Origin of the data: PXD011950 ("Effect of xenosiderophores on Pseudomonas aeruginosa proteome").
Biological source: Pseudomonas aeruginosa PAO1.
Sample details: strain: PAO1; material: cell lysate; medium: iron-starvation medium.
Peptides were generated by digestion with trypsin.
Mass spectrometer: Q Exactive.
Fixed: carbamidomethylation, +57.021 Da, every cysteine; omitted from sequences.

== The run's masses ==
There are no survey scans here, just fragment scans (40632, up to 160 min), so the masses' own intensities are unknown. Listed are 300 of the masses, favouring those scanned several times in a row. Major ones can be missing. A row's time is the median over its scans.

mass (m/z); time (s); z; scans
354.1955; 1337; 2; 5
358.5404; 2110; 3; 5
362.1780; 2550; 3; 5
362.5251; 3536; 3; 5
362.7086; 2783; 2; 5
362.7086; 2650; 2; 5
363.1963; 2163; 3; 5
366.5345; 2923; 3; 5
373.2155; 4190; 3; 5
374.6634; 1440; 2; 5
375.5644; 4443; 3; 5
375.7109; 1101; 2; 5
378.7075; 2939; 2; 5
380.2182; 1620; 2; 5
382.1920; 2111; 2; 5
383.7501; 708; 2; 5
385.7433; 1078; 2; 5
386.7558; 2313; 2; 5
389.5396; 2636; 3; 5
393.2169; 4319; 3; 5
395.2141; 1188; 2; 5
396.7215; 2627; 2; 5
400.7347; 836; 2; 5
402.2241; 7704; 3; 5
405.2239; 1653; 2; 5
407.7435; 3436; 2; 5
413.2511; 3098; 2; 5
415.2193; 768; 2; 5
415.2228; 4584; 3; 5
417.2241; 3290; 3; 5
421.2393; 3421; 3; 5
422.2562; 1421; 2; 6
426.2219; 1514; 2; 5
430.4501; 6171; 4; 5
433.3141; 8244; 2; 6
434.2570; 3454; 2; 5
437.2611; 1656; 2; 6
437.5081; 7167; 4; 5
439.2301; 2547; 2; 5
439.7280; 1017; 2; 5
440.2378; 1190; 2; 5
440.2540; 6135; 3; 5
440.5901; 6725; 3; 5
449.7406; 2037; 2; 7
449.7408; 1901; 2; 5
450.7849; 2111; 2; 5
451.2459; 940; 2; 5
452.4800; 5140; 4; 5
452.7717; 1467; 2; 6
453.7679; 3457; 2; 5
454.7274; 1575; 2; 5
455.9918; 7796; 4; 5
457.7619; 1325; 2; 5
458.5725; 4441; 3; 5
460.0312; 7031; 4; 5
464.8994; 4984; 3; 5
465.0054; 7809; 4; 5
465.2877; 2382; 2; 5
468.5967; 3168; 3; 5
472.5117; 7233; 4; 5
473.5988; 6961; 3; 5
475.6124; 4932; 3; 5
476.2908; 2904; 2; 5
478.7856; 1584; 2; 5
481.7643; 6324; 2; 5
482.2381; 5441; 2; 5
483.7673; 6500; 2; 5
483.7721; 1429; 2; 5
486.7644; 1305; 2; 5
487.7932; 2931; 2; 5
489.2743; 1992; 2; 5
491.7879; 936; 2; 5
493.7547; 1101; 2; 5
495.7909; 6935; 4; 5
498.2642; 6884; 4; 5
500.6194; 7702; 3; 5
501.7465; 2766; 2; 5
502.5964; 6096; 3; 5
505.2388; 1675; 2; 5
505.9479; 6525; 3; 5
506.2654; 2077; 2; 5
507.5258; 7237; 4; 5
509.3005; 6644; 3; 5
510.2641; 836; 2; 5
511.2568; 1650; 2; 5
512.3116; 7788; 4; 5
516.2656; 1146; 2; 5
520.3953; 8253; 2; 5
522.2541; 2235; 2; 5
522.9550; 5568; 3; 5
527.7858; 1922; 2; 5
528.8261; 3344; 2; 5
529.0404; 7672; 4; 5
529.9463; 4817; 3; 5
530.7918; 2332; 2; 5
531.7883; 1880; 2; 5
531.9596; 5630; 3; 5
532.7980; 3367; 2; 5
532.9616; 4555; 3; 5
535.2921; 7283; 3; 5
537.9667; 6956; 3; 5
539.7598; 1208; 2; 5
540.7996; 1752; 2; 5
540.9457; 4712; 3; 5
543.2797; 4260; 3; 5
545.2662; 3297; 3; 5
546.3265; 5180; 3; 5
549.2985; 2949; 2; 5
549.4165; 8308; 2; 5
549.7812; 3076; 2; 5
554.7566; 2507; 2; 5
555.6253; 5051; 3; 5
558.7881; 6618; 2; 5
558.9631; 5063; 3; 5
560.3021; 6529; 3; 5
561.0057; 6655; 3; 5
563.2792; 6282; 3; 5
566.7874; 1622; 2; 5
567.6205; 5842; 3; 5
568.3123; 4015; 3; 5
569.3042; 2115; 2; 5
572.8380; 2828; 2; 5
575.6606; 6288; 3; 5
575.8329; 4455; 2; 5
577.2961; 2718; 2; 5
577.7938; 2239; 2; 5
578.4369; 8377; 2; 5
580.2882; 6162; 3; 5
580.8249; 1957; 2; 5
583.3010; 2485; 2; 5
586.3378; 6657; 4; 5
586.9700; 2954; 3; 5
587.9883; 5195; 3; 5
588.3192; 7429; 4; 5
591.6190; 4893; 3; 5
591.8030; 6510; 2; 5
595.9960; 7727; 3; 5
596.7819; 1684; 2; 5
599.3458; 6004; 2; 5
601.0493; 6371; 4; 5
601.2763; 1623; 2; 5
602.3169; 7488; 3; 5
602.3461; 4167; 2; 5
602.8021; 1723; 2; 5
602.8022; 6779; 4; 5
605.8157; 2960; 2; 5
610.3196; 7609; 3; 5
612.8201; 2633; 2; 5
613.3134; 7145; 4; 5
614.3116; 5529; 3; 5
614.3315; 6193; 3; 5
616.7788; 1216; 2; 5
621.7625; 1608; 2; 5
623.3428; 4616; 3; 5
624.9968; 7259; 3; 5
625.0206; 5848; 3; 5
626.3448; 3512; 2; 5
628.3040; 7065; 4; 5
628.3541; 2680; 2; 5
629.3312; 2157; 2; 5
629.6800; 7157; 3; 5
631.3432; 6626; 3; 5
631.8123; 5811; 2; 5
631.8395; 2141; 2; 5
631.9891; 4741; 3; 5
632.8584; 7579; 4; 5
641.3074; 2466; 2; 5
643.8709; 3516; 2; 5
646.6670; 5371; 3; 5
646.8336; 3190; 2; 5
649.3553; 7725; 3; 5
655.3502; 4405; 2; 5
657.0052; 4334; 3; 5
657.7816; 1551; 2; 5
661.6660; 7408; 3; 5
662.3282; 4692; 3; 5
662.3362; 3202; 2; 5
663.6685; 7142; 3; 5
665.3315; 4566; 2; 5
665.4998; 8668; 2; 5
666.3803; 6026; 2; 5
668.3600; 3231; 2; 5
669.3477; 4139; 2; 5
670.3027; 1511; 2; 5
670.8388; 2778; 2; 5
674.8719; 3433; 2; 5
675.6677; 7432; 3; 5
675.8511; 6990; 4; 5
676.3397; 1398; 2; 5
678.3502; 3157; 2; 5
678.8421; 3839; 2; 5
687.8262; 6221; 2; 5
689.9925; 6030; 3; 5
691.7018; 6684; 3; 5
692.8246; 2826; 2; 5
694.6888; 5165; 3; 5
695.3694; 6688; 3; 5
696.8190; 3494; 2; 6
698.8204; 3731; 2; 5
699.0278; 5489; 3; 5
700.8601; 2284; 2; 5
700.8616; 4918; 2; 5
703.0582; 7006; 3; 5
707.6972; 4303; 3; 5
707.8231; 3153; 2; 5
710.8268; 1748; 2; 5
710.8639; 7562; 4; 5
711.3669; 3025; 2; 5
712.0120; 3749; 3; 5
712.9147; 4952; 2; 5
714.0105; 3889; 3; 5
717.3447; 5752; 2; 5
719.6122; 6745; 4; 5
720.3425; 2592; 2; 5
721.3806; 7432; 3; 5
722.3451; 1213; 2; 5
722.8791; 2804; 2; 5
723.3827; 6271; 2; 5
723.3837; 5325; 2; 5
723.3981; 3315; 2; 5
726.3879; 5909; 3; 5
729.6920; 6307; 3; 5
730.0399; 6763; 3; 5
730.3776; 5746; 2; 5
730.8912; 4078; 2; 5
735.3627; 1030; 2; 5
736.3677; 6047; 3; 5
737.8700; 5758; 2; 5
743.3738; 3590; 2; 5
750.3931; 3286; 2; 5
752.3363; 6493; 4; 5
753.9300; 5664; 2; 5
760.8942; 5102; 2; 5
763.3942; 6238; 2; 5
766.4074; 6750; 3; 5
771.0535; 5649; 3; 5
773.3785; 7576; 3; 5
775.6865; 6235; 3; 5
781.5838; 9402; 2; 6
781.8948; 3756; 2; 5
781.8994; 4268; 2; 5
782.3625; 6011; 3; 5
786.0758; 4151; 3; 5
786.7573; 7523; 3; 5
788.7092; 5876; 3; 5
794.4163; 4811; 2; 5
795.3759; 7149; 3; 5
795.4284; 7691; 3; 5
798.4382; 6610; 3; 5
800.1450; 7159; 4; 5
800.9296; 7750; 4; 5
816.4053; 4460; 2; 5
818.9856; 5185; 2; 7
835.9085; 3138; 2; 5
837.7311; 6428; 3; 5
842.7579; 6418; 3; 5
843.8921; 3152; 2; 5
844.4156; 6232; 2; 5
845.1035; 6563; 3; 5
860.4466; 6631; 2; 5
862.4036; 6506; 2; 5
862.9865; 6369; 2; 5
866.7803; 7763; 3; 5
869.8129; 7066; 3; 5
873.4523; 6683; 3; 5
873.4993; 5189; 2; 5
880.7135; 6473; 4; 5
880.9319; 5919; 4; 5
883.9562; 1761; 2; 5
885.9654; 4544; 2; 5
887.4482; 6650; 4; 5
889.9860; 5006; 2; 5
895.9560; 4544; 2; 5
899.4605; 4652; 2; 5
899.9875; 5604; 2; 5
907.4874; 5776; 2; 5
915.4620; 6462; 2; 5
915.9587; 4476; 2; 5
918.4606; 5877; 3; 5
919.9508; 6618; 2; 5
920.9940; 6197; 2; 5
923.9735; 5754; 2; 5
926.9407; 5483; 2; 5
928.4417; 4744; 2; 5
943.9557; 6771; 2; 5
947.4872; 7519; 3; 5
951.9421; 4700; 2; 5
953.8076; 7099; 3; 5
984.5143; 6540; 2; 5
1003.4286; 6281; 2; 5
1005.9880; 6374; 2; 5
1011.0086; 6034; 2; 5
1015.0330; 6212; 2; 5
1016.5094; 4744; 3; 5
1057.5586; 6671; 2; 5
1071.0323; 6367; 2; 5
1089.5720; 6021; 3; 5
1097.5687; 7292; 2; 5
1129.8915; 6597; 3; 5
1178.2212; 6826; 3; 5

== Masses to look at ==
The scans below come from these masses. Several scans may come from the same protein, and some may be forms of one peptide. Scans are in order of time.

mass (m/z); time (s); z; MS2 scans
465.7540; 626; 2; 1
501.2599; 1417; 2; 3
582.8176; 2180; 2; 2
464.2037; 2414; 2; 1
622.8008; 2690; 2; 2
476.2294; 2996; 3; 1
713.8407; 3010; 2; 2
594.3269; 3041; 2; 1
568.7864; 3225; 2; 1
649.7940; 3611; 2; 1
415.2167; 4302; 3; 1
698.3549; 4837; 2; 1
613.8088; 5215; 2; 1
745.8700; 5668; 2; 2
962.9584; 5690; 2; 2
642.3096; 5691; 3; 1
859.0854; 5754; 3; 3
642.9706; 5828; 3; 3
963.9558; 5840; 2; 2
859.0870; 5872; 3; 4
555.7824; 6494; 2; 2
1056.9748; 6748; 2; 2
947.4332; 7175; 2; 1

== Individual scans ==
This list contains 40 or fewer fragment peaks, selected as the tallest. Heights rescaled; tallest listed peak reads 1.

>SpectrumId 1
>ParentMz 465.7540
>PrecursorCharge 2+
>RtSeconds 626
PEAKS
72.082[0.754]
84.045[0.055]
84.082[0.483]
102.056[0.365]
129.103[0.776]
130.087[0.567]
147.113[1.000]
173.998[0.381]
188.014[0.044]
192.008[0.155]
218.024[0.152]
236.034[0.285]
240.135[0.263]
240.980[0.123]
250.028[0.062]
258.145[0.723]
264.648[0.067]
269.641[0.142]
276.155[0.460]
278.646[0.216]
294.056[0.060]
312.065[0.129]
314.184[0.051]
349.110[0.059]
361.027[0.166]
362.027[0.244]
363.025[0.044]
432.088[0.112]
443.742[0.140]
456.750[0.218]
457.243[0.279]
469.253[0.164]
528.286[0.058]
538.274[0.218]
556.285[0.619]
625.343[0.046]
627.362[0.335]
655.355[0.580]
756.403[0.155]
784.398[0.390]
Rank 1: RTPNSVEK
Reliability: 0.98
Protein: DUF2599 domain-containing protein (PA1914, Q9I2J0)
Peak identities:
72.082 → imm V
84.045 → imm E-H2O
84.082 → imm K-NH3
102.056 → imm E
129.103 → y(1)-H2O
130.087 → y(1)-NH3
147.113 → y(1)
258.145 → y(2)-H2O
269.641 → b(5)-H2O^2
276.155 → y(2)
278.646 → b(5)^2
456.750 → precursor-H2O^2
457.243 → precursor-NH3^2
469.253 → b(4)
538.274 → b(5)-H2O
556.285 → b(5)
627.362 → a(6)
655.355 → b(6)
756.403 → a(7)
784.398 → b(7)

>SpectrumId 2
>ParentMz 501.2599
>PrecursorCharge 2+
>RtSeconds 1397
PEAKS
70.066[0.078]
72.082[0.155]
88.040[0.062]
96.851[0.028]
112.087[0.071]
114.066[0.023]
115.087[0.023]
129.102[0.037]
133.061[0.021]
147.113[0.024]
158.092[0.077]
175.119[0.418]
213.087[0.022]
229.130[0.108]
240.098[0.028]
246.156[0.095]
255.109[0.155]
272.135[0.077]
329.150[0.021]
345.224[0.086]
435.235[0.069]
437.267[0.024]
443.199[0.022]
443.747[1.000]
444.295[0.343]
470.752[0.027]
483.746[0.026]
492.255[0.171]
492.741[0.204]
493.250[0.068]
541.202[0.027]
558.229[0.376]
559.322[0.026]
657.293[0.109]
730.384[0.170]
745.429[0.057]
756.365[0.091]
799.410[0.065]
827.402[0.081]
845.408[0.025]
Rank 1: DRGNDVVAR
Reliability: 0.99
Protein: DUF2599 domain-containing protein (PA1914, Q9I2J0)
Peak identities:
72.082 → imm V
88.040 → a(1)
112.087 → imm R-NH3
158.092 → y(1)-NH3
175.119 → y(1)
229.130 → y(2)-NH3
246.156 → y(2)
255.109 → b(2)-NH3
272.135 → b(2)
329.150 → b(6)^2
345.224 → y(3)
435.235 → y(8)-NH3^2
443.199 → b(4)
443.747 → y(8)^2
444.295 → y(4)
492.255 → precursor-H2O^2
492.741 → precursor-NH3^2
541.202 → b(5)-NH3
558.229 → b(5)
559.322 → y(5)
657.293 → b(6)
730.384 → y(7)
756.365 → b(7)
799.410 → a(8)
827.402 → b(8)

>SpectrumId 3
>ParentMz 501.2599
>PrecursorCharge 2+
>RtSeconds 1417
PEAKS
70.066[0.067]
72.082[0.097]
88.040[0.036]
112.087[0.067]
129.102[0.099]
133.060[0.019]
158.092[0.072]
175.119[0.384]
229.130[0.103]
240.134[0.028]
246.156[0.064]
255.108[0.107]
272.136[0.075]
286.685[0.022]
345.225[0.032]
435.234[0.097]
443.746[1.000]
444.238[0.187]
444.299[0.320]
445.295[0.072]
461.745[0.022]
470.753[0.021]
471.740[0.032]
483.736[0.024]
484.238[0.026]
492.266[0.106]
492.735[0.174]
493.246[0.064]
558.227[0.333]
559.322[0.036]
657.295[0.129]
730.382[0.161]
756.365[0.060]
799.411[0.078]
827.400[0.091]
Same precursor as scan 2 and at about the same time. The peaks in common include scan 2's b(7), b(8), y(1), y(2), y(3), y(5), y(7) and y(8)^2.
Rank 1: DRGNDVVAR
Reliability: 0.99
Protein: DUF2599 domain-containing protein (PA1914, Q9I2J0)
Peak identities:
72.082 → imm V
88.040 → a(1)
112.087 → imm R-NH3
158.092 → y(1)-NH3
175.119 → y(1)
229.130 → y(2)-NH3
246.156 → y(2)
255.108 → b(2)-NH3
272.136 → b(2)
345.225 → y(3)
435.234 → y(8)-NH3^2
443.746 → y(8)^2
558.227 → b(5)
559.322 → y(5)
657.295 → b(6)
730.382 → y(7)
756.365 → b(7)
799.411 → a(8)
827.400 → b(8)

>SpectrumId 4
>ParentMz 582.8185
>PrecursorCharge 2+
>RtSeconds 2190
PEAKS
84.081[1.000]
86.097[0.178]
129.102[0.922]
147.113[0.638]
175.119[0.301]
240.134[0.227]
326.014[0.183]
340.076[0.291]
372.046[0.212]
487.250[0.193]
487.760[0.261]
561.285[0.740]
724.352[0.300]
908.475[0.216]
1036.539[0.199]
Rank 1: KQAIYPTSEK
Reliability: 0.99
Protein: DUF2599 domain-containing protein (PA1914, Q9I2J0)
Peak identities:
84.081 → imm K-NH3
86.097 → imm L/I
129.102 → y(1)-H2O
147.113 → y(1)
240.134 → b(2)-NH3
561.285 → y(5)
724.352 → y(6)
908.475 → y(8)
1036.539 → y(9)

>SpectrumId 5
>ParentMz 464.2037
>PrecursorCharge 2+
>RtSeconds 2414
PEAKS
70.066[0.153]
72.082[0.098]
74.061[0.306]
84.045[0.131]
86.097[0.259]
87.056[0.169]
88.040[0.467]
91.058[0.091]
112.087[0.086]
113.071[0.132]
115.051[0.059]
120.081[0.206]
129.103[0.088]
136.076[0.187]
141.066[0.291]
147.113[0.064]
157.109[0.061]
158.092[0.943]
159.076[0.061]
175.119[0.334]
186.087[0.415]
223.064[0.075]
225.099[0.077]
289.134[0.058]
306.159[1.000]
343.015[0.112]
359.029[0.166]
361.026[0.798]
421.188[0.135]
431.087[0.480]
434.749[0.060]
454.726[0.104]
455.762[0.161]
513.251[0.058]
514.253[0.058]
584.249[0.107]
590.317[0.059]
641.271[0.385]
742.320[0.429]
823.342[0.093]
Rank 1: NATGYDMR
Reliability: 0.99
Protein: D-2-hydroxyglutarate dehydrogenase (PA0317, Q9I6H4)
Peak identities:
74.061 → imm T
87.056 → a(1)
88.040 → imm D
112.087 → imm R-NH3
136.076 → imm Y
141.066 → internal TG-H2O
157.109 → y(1)-H2O
158.092 → a(2)
159.076 → internal TG
175.119 → y(1)
186.087 → b(2)
289.134 → y(2)-NH3
306.159 → y(2)
421.188 → y(3)
584.249 → y(4)
641.271 → y(5)
742.320 → y(6)

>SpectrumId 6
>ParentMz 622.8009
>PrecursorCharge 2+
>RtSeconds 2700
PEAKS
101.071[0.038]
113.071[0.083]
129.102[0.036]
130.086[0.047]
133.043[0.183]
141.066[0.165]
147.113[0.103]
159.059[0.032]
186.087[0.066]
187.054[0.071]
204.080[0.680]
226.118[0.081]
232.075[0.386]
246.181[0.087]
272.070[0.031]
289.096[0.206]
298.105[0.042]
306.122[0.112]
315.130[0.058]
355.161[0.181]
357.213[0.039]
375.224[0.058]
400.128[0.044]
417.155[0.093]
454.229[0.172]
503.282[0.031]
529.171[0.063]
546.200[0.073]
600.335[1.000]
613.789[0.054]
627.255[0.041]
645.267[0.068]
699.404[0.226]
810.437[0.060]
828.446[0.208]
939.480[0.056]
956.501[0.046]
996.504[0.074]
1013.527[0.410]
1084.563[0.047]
Rank 1: CAGQEVPQEVK
Reliability: 0.99
Protein: Lipoprotein (PA3694, Q9HXU6)
Peak identities:
101.071 → imm Q
129.102 → y(1)-H2O
130.086 → y(1)-NH3
133.043 → a(1)
147.113 → y(1)
186.087 → internal GQ
204.080 → a(2)
226.118 → internal PQ
232.075 → b(2)
246.181 → y(2)
289.096 → b(3)
315.130 → internal GQE
355.161 → internal PQE
357.213 → y(3)-H2O
375.224 → y(3)
400.128 → b(4)-NH3
417.155 → b(4)
454.229 → internal QEVP
503.282 → y(4)
529.171 → b(5)-NH3
546.200 → b(5)
600.335 → y(5)
613.789 → precursor-H2O^2
627.255 → b(6)-H2O
645.267 → b(6)
699.404 → y(6)
810.437 → y(7)-H2O
828.446 → y(7)
939.480 → y(8)-NH3
956.501 → y(8)
996.504 → y(9)-NH3
1013.527 → y(9)
1084.563 → y(10)

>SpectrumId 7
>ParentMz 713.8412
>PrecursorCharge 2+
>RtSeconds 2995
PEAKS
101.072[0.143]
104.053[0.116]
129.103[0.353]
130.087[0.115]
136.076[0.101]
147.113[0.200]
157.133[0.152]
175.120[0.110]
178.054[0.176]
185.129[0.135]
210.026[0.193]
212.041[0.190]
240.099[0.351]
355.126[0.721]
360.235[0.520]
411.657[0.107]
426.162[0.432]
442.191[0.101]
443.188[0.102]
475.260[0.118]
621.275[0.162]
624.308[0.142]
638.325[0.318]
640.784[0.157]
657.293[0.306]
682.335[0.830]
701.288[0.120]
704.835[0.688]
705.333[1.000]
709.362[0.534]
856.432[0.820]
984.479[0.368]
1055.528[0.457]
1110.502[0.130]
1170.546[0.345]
Rank 1: QQDAQFAYDGRK
Reliability: 0.99
Protein: DUF2599 domain-containing protein (PA1914, Q9I2J0)
Peak identities:
101.072 → a(1)
129.103 → y(1)-H2O
130.087 → y(1)-NH3
136.076 → imm Y
147.113 → y(1)
240.099 → b(2)-NH3
355.126 → b(3)-NH3
360.235 → y(3)
426.162 → b(4)-NH3
443.188 → b(4)
475.260 → y(4)
638.325 → y(5)
640.784 → b(11)^2
701.288 → b(6)-NH3
704.835 → precursor-H2O^2
705.333 → precursor-NH3^2
709.362 → y(6)
856.432 → y(7)
984.479 → y(8)
1055.528 → y(9)
1170.546 → y(10)

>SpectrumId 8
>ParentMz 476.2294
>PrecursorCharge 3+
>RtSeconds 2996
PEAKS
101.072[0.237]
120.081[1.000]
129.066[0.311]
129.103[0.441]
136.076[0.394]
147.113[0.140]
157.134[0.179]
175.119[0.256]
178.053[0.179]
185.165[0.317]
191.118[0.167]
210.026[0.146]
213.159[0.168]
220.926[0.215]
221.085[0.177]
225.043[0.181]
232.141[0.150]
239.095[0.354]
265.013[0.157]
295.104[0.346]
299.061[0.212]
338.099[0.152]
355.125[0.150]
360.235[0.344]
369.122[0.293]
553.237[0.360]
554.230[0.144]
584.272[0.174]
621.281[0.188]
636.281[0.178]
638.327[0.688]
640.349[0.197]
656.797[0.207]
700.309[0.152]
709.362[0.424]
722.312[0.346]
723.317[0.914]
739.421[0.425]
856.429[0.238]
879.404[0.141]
The same neutral mass as scan 7, in a different charge state and at about the same time. Shared peaks include scan 7's y(1), y(3), y(5), y(6) and y(7).
Rank 1: QQDAQFAYDGRK
Reliability: 0.90
Protein: DUF2599 domain-containing protein (PA1914, Q9I2J0)
Peak identities:
101.072 → a(1)
120.081 → imm F
129.103 → y(1)-H2O
136.076 → imm Y
147.113 → y(1)
355.125 → b(3)-NH3
360.235 → y(3)
553.237 → b(5)-H2O
638.327 → y(5)
700.309 → b(6)-H2O
709.362 → y(6)
856.429 → y(7)

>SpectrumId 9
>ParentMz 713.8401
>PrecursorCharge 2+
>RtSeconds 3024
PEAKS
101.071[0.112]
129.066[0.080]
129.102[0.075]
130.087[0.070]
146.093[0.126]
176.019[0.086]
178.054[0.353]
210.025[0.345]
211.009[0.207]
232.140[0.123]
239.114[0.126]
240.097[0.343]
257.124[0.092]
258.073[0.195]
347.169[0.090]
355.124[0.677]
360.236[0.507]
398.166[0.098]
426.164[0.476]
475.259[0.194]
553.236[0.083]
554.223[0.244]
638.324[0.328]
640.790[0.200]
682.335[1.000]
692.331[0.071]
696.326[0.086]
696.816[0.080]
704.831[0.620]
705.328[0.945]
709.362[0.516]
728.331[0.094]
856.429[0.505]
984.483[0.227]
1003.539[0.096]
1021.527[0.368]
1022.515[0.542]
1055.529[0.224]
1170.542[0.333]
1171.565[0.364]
The same neutral mass as scan 8, at another charge and at about the same time. Recurring here: that scan's y(3), y(5), y(6) and y(7).
Rank 1: QQDAQFAYDGRK
Reliability: 0.99
Protein: DUF2599 domain-containing protein (PA1914, Q9I2J0)
Peak identities:
101.071 → a(1)
129.102 → y(1)-H2O
130.087 → y(1)-NH3
239.114 → b(2)-H2O
240.097 → b(2)-NH3
257.124 → b(2)
347.169 → internal AQF
355.124 → b(3)-NH3
360.236 → y(3)
426.164 → b(4)-NH3
475.259 → y(4)
553.236 → b(5)-H2O
554.223 → b(5)-NH3
638.324 → y(5)
640.790 → b(11)^2
692.331 → y(6)-NH3
704.831 → precursor-H2O^2
705.328 → precursor-NH3^2
709.362 → y(6)
856.429 → y(7)
984.483 → y(8)
1055.529 → y(9)
1170.542 → y(10)

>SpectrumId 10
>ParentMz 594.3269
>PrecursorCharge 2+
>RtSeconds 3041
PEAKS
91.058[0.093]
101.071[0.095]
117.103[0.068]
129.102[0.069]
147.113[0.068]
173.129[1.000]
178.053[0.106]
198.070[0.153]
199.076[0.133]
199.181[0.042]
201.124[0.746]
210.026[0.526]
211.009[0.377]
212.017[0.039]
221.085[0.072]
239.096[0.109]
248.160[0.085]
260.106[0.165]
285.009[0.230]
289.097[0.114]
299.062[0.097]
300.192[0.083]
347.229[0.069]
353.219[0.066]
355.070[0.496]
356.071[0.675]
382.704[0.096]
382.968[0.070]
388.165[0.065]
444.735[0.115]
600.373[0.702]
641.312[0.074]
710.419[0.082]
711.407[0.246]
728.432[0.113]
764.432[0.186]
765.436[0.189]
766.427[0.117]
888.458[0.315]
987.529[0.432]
Rank 1: TVVCQPGVVTK
Reliability: 0.99
Protein: D-2-hydroxyglutarate dehydrogenase (PA0317, Q9I6H4)
Peak identities:
101.071 → imm Q
129.102 → y(1)-H2O
147.113 → y(1)
173.129 → a(2)
201.124 → b(2)
248.160 → y(2)
260.106 → internal VC
289.097 → internal CQ
300.192 → b(3)
347.229 → y(3)
353.219 → internal PGVV
388.165 → internal VCQ
444.735 → y(8)^2
600.373 → y(6)
710.419 → y(7)-H2O
711.407 → y(7)-NH3
728.432 → y(7)
888.458 → y(8)
987.529 → y(9)

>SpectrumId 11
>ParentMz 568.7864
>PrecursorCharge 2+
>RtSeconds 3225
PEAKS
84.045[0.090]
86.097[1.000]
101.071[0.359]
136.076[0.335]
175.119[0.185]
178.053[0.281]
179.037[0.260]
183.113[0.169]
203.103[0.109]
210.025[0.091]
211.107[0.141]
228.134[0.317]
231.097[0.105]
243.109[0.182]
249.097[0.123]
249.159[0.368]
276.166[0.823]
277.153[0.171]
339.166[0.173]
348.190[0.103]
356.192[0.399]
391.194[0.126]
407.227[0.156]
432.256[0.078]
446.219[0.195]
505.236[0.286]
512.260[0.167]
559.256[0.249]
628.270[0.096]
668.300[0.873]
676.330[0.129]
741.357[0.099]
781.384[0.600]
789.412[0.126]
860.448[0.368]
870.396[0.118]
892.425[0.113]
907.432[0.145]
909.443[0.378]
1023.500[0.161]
Rank 1: LNQLYNDTR
Reliability: 0.99
Protein: DUF2599 domain-containing protein (PA1914, Q9I2J0)
Peak identities:
84.045 → imm Q-NH3
86.097 → imm L/I
101.071 → imm Q
136.076 → imm Y
175.119 → y(1)
211.107 → b(2)-NH3
228.134 → b(2)
243.109 → internal NQ
249.159 → internal LY-CO
276.166 → y(2)
277.153 → internal LY
339.166 → b(3)-NH3
356.192 → b(3)
391.194 → y(3)
446.219 → y(7)-H2O^2
505.236 → y(4)
668.300 → y(5)
781.384 → y(6)
909.443 → y(7)

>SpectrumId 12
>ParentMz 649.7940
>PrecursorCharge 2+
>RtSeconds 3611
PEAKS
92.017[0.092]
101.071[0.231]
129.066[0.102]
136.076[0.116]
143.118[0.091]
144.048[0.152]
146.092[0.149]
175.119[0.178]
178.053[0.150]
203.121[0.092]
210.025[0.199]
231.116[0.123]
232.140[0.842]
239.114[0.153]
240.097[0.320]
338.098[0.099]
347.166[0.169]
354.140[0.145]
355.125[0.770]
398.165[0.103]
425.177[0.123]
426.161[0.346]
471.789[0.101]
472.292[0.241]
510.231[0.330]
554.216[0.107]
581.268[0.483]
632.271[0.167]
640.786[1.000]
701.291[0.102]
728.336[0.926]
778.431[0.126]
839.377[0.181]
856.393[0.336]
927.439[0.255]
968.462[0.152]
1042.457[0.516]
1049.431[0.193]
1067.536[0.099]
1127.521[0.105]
Compared with scan 9, the neutral mass is about 128.09 Da lighter. Shifted by that mass: scan 9's y(3) to 232.140 (y(2) here), y(4) to 347.166 (y(3) here), y(5) to 510.231 (y(4) here), y(6) to 581.268 (y(5) here), y(7) to 728.336 (y(6) here).
Rank 1: QQDAQFAYDGR
Reliability: 0.99
Protein: DUF2599 domain-containing protein (PA1914, Q9I2J0)
Peak identities:
101.071 → a(1)
136.076 → imm Y
175.119 → y(1)
232.140 → y(2)
239.114 → b(2)-H2O
240.097 → b(2)-NH3
347.166 → y(3)
354.140 → b(3)-H2O
355.125 → b(3)-NH3
425.177 → b(4)-H2O
426.161 → b(4)-NH3
510.231 → y(4)
554.216 → b(5)-NH3
581.268 → y(5)
640.786 → precursor-H2O^2
701.291 → b(6)-NH3
728.336 → y(6)
856.393 → y(7)
927.439 → y(8)
1042.457 → y(9)
1049.431 → b(9)-H2O

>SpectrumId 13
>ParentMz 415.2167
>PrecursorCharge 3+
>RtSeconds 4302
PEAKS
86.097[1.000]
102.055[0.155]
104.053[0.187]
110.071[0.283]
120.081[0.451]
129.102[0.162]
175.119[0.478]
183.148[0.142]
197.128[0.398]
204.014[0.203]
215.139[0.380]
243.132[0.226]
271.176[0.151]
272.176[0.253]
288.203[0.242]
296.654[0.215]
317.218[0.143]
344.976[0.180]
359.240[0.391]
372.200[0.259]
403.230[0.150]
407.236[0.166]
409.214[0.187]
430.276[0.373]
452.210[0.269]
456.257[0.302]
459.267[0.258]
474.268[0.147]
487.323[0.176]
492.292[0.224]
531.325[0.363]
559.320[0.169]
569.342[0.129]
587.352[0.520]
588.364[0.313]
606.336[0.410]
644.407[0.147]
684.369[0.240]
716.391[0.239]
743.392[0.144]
Rank 1: QLVCHFNVAR
Reliability: 0.99
Protein: DUF2599 domain-containing protein (PA1914, Q9I2J0)
Peak identities:
86.097 → imm L/I
110.071 → imm H
120.081 → imm F
175.119 → y(1)
372.200 → y(6)^2
409.214 → precursor-H2O^3
459.267 → y(4)
606.336 → y(5)
743.392 → y(6)
Likely co-fragmented peptide: LRGELDEAALR, 3+, precursor 414.90. Ions: y(2) 288.203, y(3) 359.240, y(4) 430.276, b(4) 456.257, y(5) 559.320, b(5) 569.342, b(6) 684.369

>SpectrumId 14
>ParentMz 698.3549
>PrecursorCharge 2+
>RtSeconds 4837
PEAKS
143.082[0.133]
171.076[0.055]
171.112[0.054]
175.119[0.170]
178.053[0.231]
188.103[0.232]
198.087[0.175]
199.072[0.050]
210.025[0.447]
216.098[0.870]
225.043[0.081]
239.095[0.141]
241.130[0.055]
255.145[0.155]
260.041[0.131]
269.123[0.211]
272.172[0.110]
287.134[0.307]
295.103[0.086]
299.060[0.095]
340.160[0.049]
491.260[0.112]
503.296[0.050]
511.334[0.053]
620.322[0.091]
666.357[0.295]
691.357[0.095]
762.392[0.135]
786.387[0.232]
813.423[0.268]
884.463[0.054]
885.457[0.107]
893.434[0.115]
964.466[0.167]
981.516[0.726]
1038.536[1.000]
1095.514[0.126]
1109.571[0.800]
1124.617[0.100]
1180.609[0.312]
Rank 1: NTAAGPAFYQSIR
Reliability: 0.99
Protein: DUF2599 domain-containing protein (PA1914, Q9I2J0)
Peak identities:
143.082 → internal AA
175.119 → y(1)
188.103 → a(2)
198.087 → b(2)-H2O
199.072 → b(2)-NH3
216.098 → b(2)
269.123 → b(3)-H2O
287.134 → b(3)
340.160 → b(4)-H2O
491.260 → y(8)^2
503.296 → y(4)
666.357 → y(5)
813.423 → y(6)
884.463 → y(7)
981.516 → y(8)
1038.536 → y(9)
1109.571 → y(10)
1180.609 → y(11)
Likely co-fragmented peptide: VAALRVPGAASMPR, 2+, precursor 698.40. Ions: b(2) 171.112, y(2) 272.172, b(5) 511.334, y(8) 786.387, y(9) 885.457, b(12) 1124.617

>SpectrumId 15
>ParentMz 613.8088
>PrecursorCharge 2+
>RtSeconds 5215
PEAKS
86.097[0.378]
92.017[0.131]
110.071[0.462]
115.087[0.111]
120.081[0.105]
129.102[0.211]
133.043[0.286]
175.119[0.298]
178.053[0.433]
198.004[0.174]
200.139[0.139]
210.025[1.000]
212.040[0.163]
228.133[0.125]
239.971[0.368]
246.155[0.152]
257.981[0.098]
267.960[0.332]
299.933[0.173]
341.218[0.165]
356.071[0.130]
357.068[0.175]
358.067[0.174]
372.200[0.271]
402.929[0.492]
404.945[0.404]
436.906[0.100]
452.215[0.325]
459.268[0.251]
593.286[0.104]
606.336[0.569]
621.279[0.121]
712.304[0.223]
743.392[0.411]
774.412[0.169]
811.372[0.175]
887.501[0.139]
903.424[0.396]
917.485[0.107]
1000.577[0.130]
Against scan 13, this peptide measures about 17.03 Da lighter. Shared peaks include that scan's y(1), y(4), y(5), y(6) and y(6)^2.
Rank 1: (-17.03)-QLVCHFNVAR
Reliability: 0.99
Protein: DUF2599 domain-containing protein (PA1914, Q9I2J0)
Peak identities:
86.097 → imm L/I
110.071 → imm H
120.081 → imm F
133.043 → imm C(cam)
175.119 → y(1)
246.155 → y(2)
372.200 → y(6)^2
452.215 → y(7)^2
459.268 → y(4)
593.286 → a(5)
606.336 → y(5)
621.279 → b(5)
743.392 → y(6)
903.424 → y(7)

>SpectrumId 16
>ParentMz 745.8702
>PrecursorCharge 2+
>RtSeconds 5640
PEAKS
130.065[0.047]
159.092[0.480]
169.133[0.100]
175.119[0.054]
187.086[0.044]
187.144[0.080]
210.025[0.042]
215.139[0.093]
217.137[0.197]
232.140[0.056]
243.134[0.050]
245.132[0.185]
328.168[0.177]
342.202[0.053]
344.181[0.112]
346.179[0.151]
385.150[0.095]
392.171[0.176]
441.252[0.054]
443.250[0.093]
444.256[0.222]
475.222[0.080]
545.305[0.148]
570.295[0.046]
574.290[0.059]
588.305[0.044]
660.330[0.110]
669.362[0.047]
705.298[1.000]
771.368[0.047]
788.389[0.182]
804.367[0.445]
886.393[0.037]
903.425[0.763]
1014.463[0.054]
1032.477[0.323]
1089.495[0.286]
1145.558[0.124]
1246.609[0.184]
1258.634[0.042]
Rank 1: IMTLEVVPTDCGR
Reliability: 0.99
Protein: DUF2599 domain-containing protein (PA1914, Q9I2J0)
Peak identities:
175.119 → y(1)
187.144 → internal TL-CO
215.139 → internal TL
217.137 → a(2)
232.140 → y(2)
243.134 → internal LE
245.132 → b(2)
328.168 → b(3)-H2O
342.202 → internal LEV
344.181 → internal TLE
346.179 → b(3)
392.171 → y(3)
441.252 → b(4)-H2O
443.250 → internal TLEV
475.222 → internal MTLE
570.295 → b(5)-H2O
588.305 → b(5)
669.362 → b(6)-H2O
705.298 → y(6)
804.367 → y(7)
1014.463 → y(9)-H2O
1032.477 → y(9)
1145.558 → y(10)
1246.609 → y(11)
Likely co-fragmented peptide: ESWWDQDTPATR, 2+, precursor 746.33. Ions: y(4) 444.256, y(5) 545.305, y(6) 660.330, y(7) 788.389, y(9) 1089.495

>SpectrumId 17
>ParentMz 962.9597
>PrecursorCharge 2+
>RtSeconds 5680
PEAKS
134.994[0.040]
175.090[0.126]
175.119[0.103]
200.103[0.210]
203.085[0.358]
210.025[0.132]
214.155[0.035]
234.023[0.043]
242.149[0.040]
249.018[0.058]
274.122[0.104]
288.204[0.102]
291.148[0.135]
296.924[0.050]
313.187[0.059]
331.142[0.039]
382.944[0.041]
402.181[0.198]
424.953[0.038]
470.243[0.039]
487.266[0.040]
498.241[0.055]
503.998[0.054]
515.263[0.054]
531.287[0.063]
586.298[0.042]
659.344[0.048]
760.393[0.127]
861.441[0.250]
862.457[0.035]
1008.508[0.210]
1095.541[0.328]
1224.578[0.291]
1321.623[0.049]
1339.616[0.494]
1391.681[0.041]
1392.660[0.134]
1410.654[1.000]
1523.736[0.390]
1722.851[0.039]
Rank 1: AMAQIADESFTTQNELR
Reliability: 0.99
Protein: DUF2599 domain-containing protein (PA1914, Q9I2J0)
Peak identities:
175.090 → a(2)
175.119 → y(1)
200.103 → internal AQ
203.085 → b(2)
214.155 → internal QI-CO
242.149 → internal QI
274.122 → b(3)
288.204 → y(2)
313.187 → internal AQI
331.142 → internal MAQ
402.181 → b(4)
487.266 → a(5)
498.241 → b(5)-NH3
515.263 → b(5)
531.287 → y(4)
586.298 → b(6)
659.344 → y(5)
760.393 → y(6)
861.441 → y(7)
1008.508 → y(8)
1095.541 → y(9)
1224.578 → y(10)
1339.616 → y(11)
1410.654 → y(12)
1523.736 → y(13)
1722.851 → y(15)

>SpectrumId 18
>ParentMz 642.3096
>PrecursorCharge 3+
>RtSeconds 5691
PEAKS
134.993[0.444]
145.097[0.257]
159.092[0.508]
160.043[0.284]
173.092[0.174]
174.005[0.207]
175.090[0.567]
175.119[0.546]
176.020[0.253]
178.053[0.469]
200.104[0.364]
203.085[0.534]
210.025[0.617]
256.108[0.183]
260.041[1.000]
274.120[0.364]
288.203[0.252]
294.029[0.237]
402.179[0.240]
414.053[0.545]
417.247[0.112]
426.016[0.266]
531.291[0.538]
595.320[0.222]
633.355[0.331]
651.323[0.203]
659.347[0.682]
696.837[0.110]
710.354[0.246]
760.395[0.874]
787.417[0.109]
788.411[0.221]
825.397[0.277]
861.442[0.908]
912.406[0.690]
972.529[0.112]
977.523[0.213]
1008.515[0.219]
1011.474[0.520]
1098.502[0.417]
The same neutral mass as scan 17, in a different charge state and at about the same time. The peaks in common include that scan's b(4), y(1), y(2), y(4), y(5), y(6), y(7) and y(8).
Rank 1: AMAQIADESFTTQNELR
Reliability: 0.99
Protein: DUF2599 domain-containing protein (PA1914, Q9I2J0)
Peak identities:
175.090 → a(2)
175.119 → y(1)
200.104 → internal AQ
203.085 → b(2)
256.108 → b(3)-H2O
274.120 → b(3)
288.203 → y(2)
402.179 → b(4)
417.247 → y(3)
531.291 → y(4)
659.347 → y(5)
760.395 → y(6)
861.442 → y(7)
1008.515 → y(8)
Likely co-fragmented peptide: WSVSDDGLSYR, 2+, precursor 642.80. Ions: y(5) 595.320, y(8) 912.406, y(9) 1011.474, y(10) 1098.502

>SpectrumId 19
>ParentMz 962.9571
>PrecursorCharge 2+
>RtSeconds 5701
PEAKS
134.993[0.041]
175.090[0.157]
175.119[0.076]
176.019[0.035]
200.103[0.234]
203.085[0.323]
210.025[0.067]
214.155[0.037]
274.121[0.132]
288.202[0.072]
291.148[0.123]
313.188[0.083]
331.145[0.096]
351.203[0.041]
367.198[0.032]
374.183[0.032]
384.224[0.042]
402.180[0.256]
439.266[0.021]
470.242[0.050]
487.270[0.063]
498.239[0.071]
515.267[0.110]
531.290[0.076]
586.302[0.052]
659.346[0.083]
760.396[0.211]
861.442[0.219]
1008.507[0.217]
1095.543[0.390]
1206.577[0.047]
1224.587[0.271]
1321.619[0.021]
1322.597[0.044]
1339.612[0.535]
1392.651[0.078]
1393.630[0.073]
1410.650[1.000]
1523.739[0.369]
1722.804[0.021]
The same precursor as scan 17 and at about the same time. The peaks in common include that scan's y(6), y(7), y(8), y(9), y(10), y(11), y(12) and y(13).
Rank 1: AMAQIADESFTTQNELR
Reliability: 0.99
Protein: DUF2599 domain-containing protein (PA1914, Q9I2J0)
Peak identities:
175.090 → a(2)
175.119 → y(1)
200.103 → internal AQ
203.085 → b(2)
274.121 → b(3)
288.202 → y(2)
313.188 → internal AQI
331.145 → internal MAQ
374.183 → a(4)
384.224 → internal AQIA
402.180 → b(4)
487.270 → a(5)
498.239 → b(5)-NH3
515.267 → b(5)
531.290 → y(4)
586.302 → b(6)
659.346 → y(5)
760.396 → y(6)
861.442 → y(7)
1008.507 → y(8)
1095.543 → y(9)
1206.577 → y(10)-H2O
1224.587 → y(10)
1322.597 → y(11)-NH3
1339.612 → y(11)
1393.630 → y(12)-NH3
1410.650 → y(12)
1523.739 → y(13)

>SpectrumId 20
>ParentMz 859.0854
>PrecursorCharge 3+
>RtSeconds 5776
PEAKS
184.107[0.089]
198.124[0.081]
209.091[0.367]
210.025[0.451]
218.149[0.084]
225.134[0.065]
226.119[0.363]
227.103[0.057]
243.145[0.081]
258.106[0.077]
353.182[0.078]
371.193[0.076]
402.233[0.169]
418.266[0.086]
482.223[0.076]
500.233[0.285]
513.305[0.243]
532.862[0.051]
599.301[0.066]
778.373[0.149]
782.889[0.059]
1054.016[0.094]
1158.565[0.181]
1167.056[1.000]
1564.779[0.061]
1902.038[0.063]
Rank 1: NKPEWNLEPSRPYTSNEDSIAK
Reliability: 0.60
Could also be: none of these (prob. 0.40)
Protein: DUF2599 domain-containing protein (PA1914, Q9I2J0), if the peptide is right
Peak identities:
209.091 → internal PE-H2O
218.149 → y(2)
225.134 → b(2)-H2O
226.119 → b(2)-NH3
227.103 → internal PE
243.145 → b(2)
418.266 → y(4)
778.373 → y(20)^3
782.889 → y(14)^2
1054.016 → y(18)^2
1158.565 → y(20)-NH3^2
1167.056 → y(20)^2
1564.779 → y(14)

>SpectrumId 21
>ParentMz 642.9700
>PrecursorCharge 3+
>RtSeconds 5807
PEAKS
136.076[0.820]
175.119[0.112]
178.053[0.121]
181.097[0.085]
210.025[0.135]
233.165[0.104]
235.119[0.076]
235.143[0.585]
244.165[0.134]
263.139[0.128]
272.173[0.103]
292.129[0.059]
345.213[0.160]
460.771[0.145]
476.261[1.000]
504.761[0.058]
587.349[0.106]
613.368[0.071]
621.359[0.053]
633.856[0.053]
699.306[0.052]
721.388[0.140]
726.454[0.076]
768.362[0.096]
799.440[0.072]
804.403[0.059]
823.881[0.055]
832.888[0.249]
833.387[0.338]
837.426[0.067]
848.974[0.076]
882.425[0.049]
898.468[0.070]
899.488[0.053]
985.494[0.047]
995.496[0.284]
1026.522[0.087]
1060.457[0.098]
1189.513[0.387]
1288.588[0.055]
Rank 1: YVESATWVERDDPGFR
Reliability: 0.90
Protein: DUF2599 domain-containing protein (PA1914, Q9I2J0)
Peak identities:
136.076 → imm Y
175.119 → y(1)
235.143 → a(2)
263.139 → b(2)
476.261 → y(4)
768.362 → y(13)^2
823.881 → y(14)-H2O^2
832.888 → y(14)^2
833.387 → y(14)^2 iso1
882.425 → y(15)^2
Likely co-fragmented peptide: LFQNYYLPTK, 2+, precursor 643.84. Ions: y(3) 345.213, y(5) 621.359, y(7) 898.468, y(8) 1026.522

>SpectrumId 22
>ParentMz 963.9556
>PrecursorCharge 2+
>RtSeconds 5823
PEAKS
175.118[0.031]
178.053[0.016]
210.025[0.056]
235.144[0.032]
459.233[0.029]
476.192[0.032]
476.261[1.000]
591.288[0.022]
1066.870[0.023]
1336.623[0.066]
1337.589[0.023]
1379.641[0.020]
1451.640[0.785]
Rank 1: YVESATWVERDDPGFR
Reliability: 0.60
Could also be: none of these (prob. 0.40)
Protein: DUF2599 domain-containing protein (PA1914, Q9I2J0), if the peptide is right
Peak identities:
175.118 → y(1)
235.144 → a(2)
459.233 → y(4)-NH3
476.261 → y(4)
591.288 → y(5)
1336.623 → b(11)
1451.640 → b(12)

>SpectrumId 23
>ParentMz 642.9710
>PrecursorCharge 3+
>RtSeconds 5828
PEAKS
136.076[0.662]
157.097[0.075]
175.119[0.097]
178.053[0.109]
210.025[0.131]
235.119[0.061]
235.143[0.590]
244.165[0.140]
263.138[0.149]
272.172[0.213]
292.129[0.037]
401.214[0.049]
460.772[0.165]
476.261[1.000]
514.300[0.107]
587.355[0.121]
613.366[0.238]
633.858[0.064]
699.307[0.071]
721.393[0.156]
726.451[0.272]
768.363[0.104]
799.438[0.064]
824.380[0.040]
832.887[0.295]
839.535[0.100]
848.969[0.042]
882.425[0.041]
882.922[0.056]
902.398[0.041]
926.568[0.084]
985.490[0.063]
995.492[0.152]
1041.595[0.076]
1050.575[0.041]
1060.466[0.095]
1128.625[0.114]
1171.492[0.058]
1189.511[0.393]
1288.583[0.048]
Same precursor as scan 21 and at about the same time. The peaks in common include that scan's b(2), y(1), y(4), y(13)^2, y(14)^2 and y(15)^2.
Rank 1: YVESATWVERDDPGFR
Reliability: 0.90
Protein: DUF2599 domain-containing protein (PA1914, Q9I2J0)
Peak identities:
136.076 → imm Y
175.119 → y(1)
235.143 → a(2)
263.138 → b(2)
476.261 → y(4)
768.363 → y(13)^2
824.380 → y(14)-NH3^2
832.887 → y(14)^2
882.425 → y(15)^2
882.922 → y(15)^2 iso1

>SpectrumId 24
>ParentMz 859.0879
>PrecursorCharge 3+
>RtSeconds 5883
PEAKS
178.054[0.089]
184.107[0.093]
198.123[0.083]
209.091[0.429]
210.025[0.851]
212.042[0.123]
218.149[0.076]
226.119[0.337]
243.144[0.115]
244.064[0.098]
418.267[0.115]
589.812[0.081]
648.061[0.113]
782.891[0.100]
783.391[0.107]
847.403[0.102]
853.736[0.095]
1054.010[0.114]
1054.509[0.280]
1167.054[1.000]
Rank 1: NKPEWNLEPSRPYTSNEDSIAK
Reliability: 0.90
Protein: DUF2599 domain-containing protein (PA1914, Q9I2J0)
Peak identities:
218.149 → y(2)
226.119 → b(2)-NH3
243.144 → b(2)
418.267 → y(4)
782.891 → y(14)^2
783.391 → y(14)^2 iso1
847.403 → y(15)^2
1054.010 → y(18)^2
1054.509 → y(18)^2 iso1
1167.054 → y(20)^2

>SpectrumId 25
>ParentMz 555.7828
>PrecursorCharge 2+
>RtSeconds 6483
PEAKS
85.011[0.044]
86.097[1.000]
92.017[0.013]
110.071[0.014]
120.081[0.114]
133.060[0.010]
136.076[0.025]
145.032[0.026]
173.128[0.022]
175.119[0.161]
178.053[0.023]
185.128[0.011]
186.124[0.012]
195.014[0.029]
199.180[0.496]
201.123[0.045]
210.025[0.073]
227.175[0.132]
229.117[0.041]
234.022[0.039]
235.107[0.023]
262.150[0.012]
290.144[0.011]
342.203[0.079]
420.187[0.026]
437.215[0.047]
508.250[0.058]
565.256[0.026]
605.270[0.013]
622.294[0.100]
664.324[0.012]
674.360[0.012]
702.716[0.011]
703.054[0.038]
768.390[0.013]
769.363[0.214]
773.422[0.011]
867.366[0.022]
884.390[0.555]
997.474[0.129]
Rank 1: ILDFNAFDR
Reliability: 0.99
Protein: D-2-hydroxyglutarate dehydrogenase (PA0317, Q9I6H4)
Peak identities:
86.097 → imm L/I
120.081 → imm F
175.119 → y(1)
199.180 → a(2)
201.123 → internal LD-CO
227.175 → b(2)
229.117 → internal LD
290.144 → y(2)
342.203 → b(3)
420.187 → y(3)-NH3
437.215 → y(3)
508.250 → y(4)
605.270 → y(5)-NH3
622.294 → y(5)
769.363 → y(6)
867.366 → y(7)-NH3
884.390 → y(7)
997.474 → y(8)

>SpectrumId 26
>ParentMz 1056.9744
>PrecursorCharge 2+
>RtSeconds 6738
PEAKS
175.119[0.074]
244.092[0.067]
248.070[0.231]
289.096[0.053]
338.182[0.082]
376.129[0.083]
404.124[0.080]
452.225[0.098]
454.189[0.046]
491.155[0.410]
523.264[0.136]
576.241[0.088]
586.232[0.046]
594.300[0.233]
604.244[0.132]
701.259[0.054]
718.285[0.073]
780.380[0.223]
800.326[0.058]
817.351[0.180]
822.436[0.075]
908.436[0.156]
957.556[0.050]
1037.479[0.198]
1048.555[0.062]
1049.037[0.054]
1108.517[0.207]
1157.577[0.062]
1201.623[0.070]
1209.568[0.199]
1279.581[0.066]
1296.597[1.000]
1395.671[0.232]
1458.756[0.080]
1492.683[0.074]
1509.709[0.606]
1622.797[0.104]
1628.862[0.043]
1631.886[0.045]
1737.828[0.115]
Rank 1: SCQDINVSTAEQWAANYR
Reliability: 0.99
Protein: DUF2599 domain-containing protein (PA1914, Q9I2J0)
Peak identities:
175.119 → y(1)
244.092 → internal QD
248.070 → b(2)
289.096 → internal CQ
338.182 → y(2)
376.129 → b(3)
404.124 → internal CQD
452.225 → y(3)
491.155 → b(4)
523.264 → y(4)
576.241 → a(5)
586.232 → b(5)-H2O
594.300 → y(5)
604.244 → b(5)
701.259 → b(6)-NH3
718.285 → b(6)
780.380 → y(6)
800.326 → b(7)-NH3
817.351 → b(7)
908.436 → y(7)
1037.479 → y(8)
1108.517 → y(9)
1209.568 → y(10)
1279.581 → y(11)-NH3
1296.597 → y(11)
1395.671 → y(12)
1492.683 → y(13)-NH3
1509.709 → y(13)
1622.797 → y(14)
1737.828 → y(15)

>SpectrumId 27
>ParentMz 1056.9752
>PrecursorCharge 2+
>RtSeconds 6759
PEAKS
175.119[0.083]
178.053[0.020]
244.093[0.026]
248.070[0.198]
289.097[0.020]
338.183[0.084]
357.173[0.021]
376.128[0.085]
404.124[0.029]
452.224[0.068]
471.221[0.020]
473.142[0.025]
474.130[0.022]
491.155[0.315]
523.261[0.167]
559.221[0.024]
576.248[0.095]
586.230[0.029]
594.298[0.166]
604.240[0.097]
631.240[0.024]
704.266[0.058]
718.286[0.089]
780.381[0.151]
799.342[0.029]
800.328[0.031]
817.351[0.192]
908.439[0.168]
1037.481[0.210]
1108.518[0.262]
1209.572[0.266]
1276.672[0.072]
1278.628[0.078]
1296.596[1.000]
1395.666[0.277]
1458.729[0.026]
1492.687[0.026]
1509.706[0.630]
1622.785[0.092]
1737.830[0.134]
The same precursor as scan 26 and at about the same time. Recurring here: scan 26's y(8), y(9), y(10), y(11), y(12), y(13), y(14) and y(15).
Rank 1: SCQDINVSTAEQWAANYR
Reliability: 0.99
Protein: DUF2599 domain-containing protein (PA1914, Q9I2J0)
Peak identities:
175.119 → y(1)
244.093 → internal QD
248.070 → b(2)
289.097 → internal CQ
338.183 → y(2)
376.128 → b(3)
404.124 → internal CQD
452.224 → y(3)
471.221 → internal QDIN
473.142 → b(4)-H2O
474.130 → b(4)-NH3
491.155 → b(4)
523.261 → y(4)
576.248 → a(5)
586.230 → b(5)-H2O
594.298 → y(5)
604.240 → b(5)
718.286 → b(6)
780.381 → y(6)
799.342 → b(7)-H2O
800.328 → b(7)-NH3
817.351 → b(7)
908.439 → y(7)
1037.481 → y(8)
1108.518 → y(9)
1209.572 → y(10)
1296.596 → y(11)
1395.666 → y(12)
1492.687 → y(13)-NH3
1509.706 → y(13)
1622.785 → y(14)
1737.830 → y(15)

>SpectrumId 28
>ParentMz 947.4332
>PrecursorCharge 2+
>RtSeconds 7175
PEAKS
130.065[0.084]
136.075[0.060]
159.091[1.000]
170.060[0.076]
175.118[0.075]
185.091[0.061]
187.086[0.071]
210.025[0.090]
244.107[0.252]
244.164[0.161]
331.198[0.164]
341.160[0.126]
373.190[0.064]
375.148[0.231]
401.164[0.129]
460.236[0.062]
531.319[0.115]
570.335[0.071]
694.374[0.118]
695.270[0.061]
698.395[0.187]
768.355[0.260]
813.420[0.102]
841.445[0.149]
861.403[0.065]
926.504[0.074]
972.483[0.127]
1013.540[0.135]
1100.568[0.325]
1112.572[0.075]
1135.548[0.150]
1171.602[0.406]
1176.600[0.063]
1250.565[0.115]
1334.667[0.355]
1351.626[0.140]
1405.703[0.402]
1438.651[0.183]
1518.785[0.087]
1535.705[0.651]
Rank 1: ATWPSTDYMFYSISPK
Reliability: 0.90
Protein: DUF2599 domain-containing protein (PA1914, Q9I2J0)
Peak identities:
136.075 → imm Y
159.091 → imm W
185.091 → internal PS
244.164 → y(2)
331.198 → y(3)
341.160 → b(3)-H2O
401.164 → internal PSTD
531.319 → y(5)
694.374 → y(6)
695.270 → internal PSTDYM
768.355 → y(13)^2
841.445 → y(7)
861.403 → y(14)^2
972.483 → y(8)
1135.548 → y(9)
1250.565 → y(10)
1351.626 → y(11)
1438.651 → y(12)
1535.705 → y(13)

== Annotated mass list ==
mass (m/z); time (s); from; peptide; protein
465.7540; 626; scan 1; RTPNSVEK; DUF2599 domain-containing protein (Q9I2J0)
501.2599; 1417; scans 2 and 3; DRGNDVVAR; DUF2599 domain-containing protein (Q9I2J0)
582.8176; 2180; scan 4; KQAIYPTSEK; DUF2599 domain-containing protein (Q9I2J0)
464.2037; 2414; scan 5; NATGYDMR; D-2-hydroxyglutarate dehydrogenase (Q9I6H4)
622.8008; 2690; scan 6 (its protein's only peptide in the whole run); CAGQEVPQEVK; Lipoprotein (Q9HXU6) (rests on one peptide)
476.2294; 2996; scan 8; QQDAQFAYDGRK; DUF2599 domain-containing protein (Q9I2J0)
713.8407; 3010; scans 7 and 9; QQDAQFAYDGRK; DUF2599 domain-containing protein (Q9I2J0)
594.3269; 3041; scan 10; TVVCQPGVVTK; D-2-hydroxyglutarate dehydrogenase (Q9I6H4)
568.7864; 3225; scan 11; LNQLYNDTR; DUF2599 domain-containing protein (Q9I2J0)
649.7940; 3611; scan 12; QQDAQFAYDGR; DUF2599 domain-containing protein (Q9I2J0)
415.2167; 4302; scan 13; QLVCHFNVAR; DUF2599 domain-containing protein (Q9I2J0)
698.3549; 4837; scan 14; NTAAGPAFYQSIR; DUF2599 domain-containing protein (Q9I2J0)
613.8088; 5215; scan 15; (-17.03)-QLVCHFNVAR; DUF2599 domain-containing protein (Q9I2J0)
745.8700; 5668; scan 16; IMTLEVVPTDCGR; DUF2599 domain-containing protein (Q9I2J0)
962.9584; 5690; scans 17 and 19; AMAQIADESFTTQNELR; DUF2599 domain-containing protein (Q9I2J0)
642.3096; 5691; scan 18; AMAQIADESFTTQNELR; DUF2599 domain-containing protein (Q9I2J0)
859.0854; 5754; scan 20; NKPEWNLEPSRPYTSNEDSIAK (uncertain); DUF2599 domain-containing protein (Q9I2J0), if the peptide is right
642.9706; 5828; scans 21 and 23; YVESATWVERDDPGFR; DUF2599 domain-containing protein (Q9I2J0)
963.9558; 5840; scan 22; YVESATWVERDDPGFR (uncertain); DUF2599 domain-containing protein (Q9I2J0), if the peptide is right
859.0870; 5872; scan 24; NKPEWNLEPSRPYTSNEDSIAK; DUF2599 domain-containing protein (Q9I2J0)
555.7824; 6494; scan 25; ILDFNAFDR; D-2-hydroxyglutarate dehydrogenase (Q9I6H4)
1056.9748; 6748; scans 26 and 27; SCQDINVSTAEQWAANYR; DUF2599 domain-containing protein (Q9I2J0)
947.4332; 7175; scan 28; ATWPSTDYMFYSISPK; DUF2599 domain-containing protein (Q9I2J0)

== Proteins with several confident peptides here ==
- Scans 1, 2, 3, 4, 7, 8, 9, 11, 12, 13, 14, 15, 16, 17, 18, 19, 21, 23, 24, 26, 27 and 28: 14 peptides of DUF2599 domain-containing protein (PA1914, Q9I2J0). These scans cover residues 26-43, 63-78, 147-172, 191-220, 275-295, 301-316, 319-331 and 372-403 of its 408 residues. Scans 20 and 22 may belong here too.
- Scans 5, 10 and 25: 3 peptides of D-2-hydroxyglutarate dehydrogenase (PA0317, Q9I6H4). These scans cover residues 97-116 and 186-193 of its 464 residues.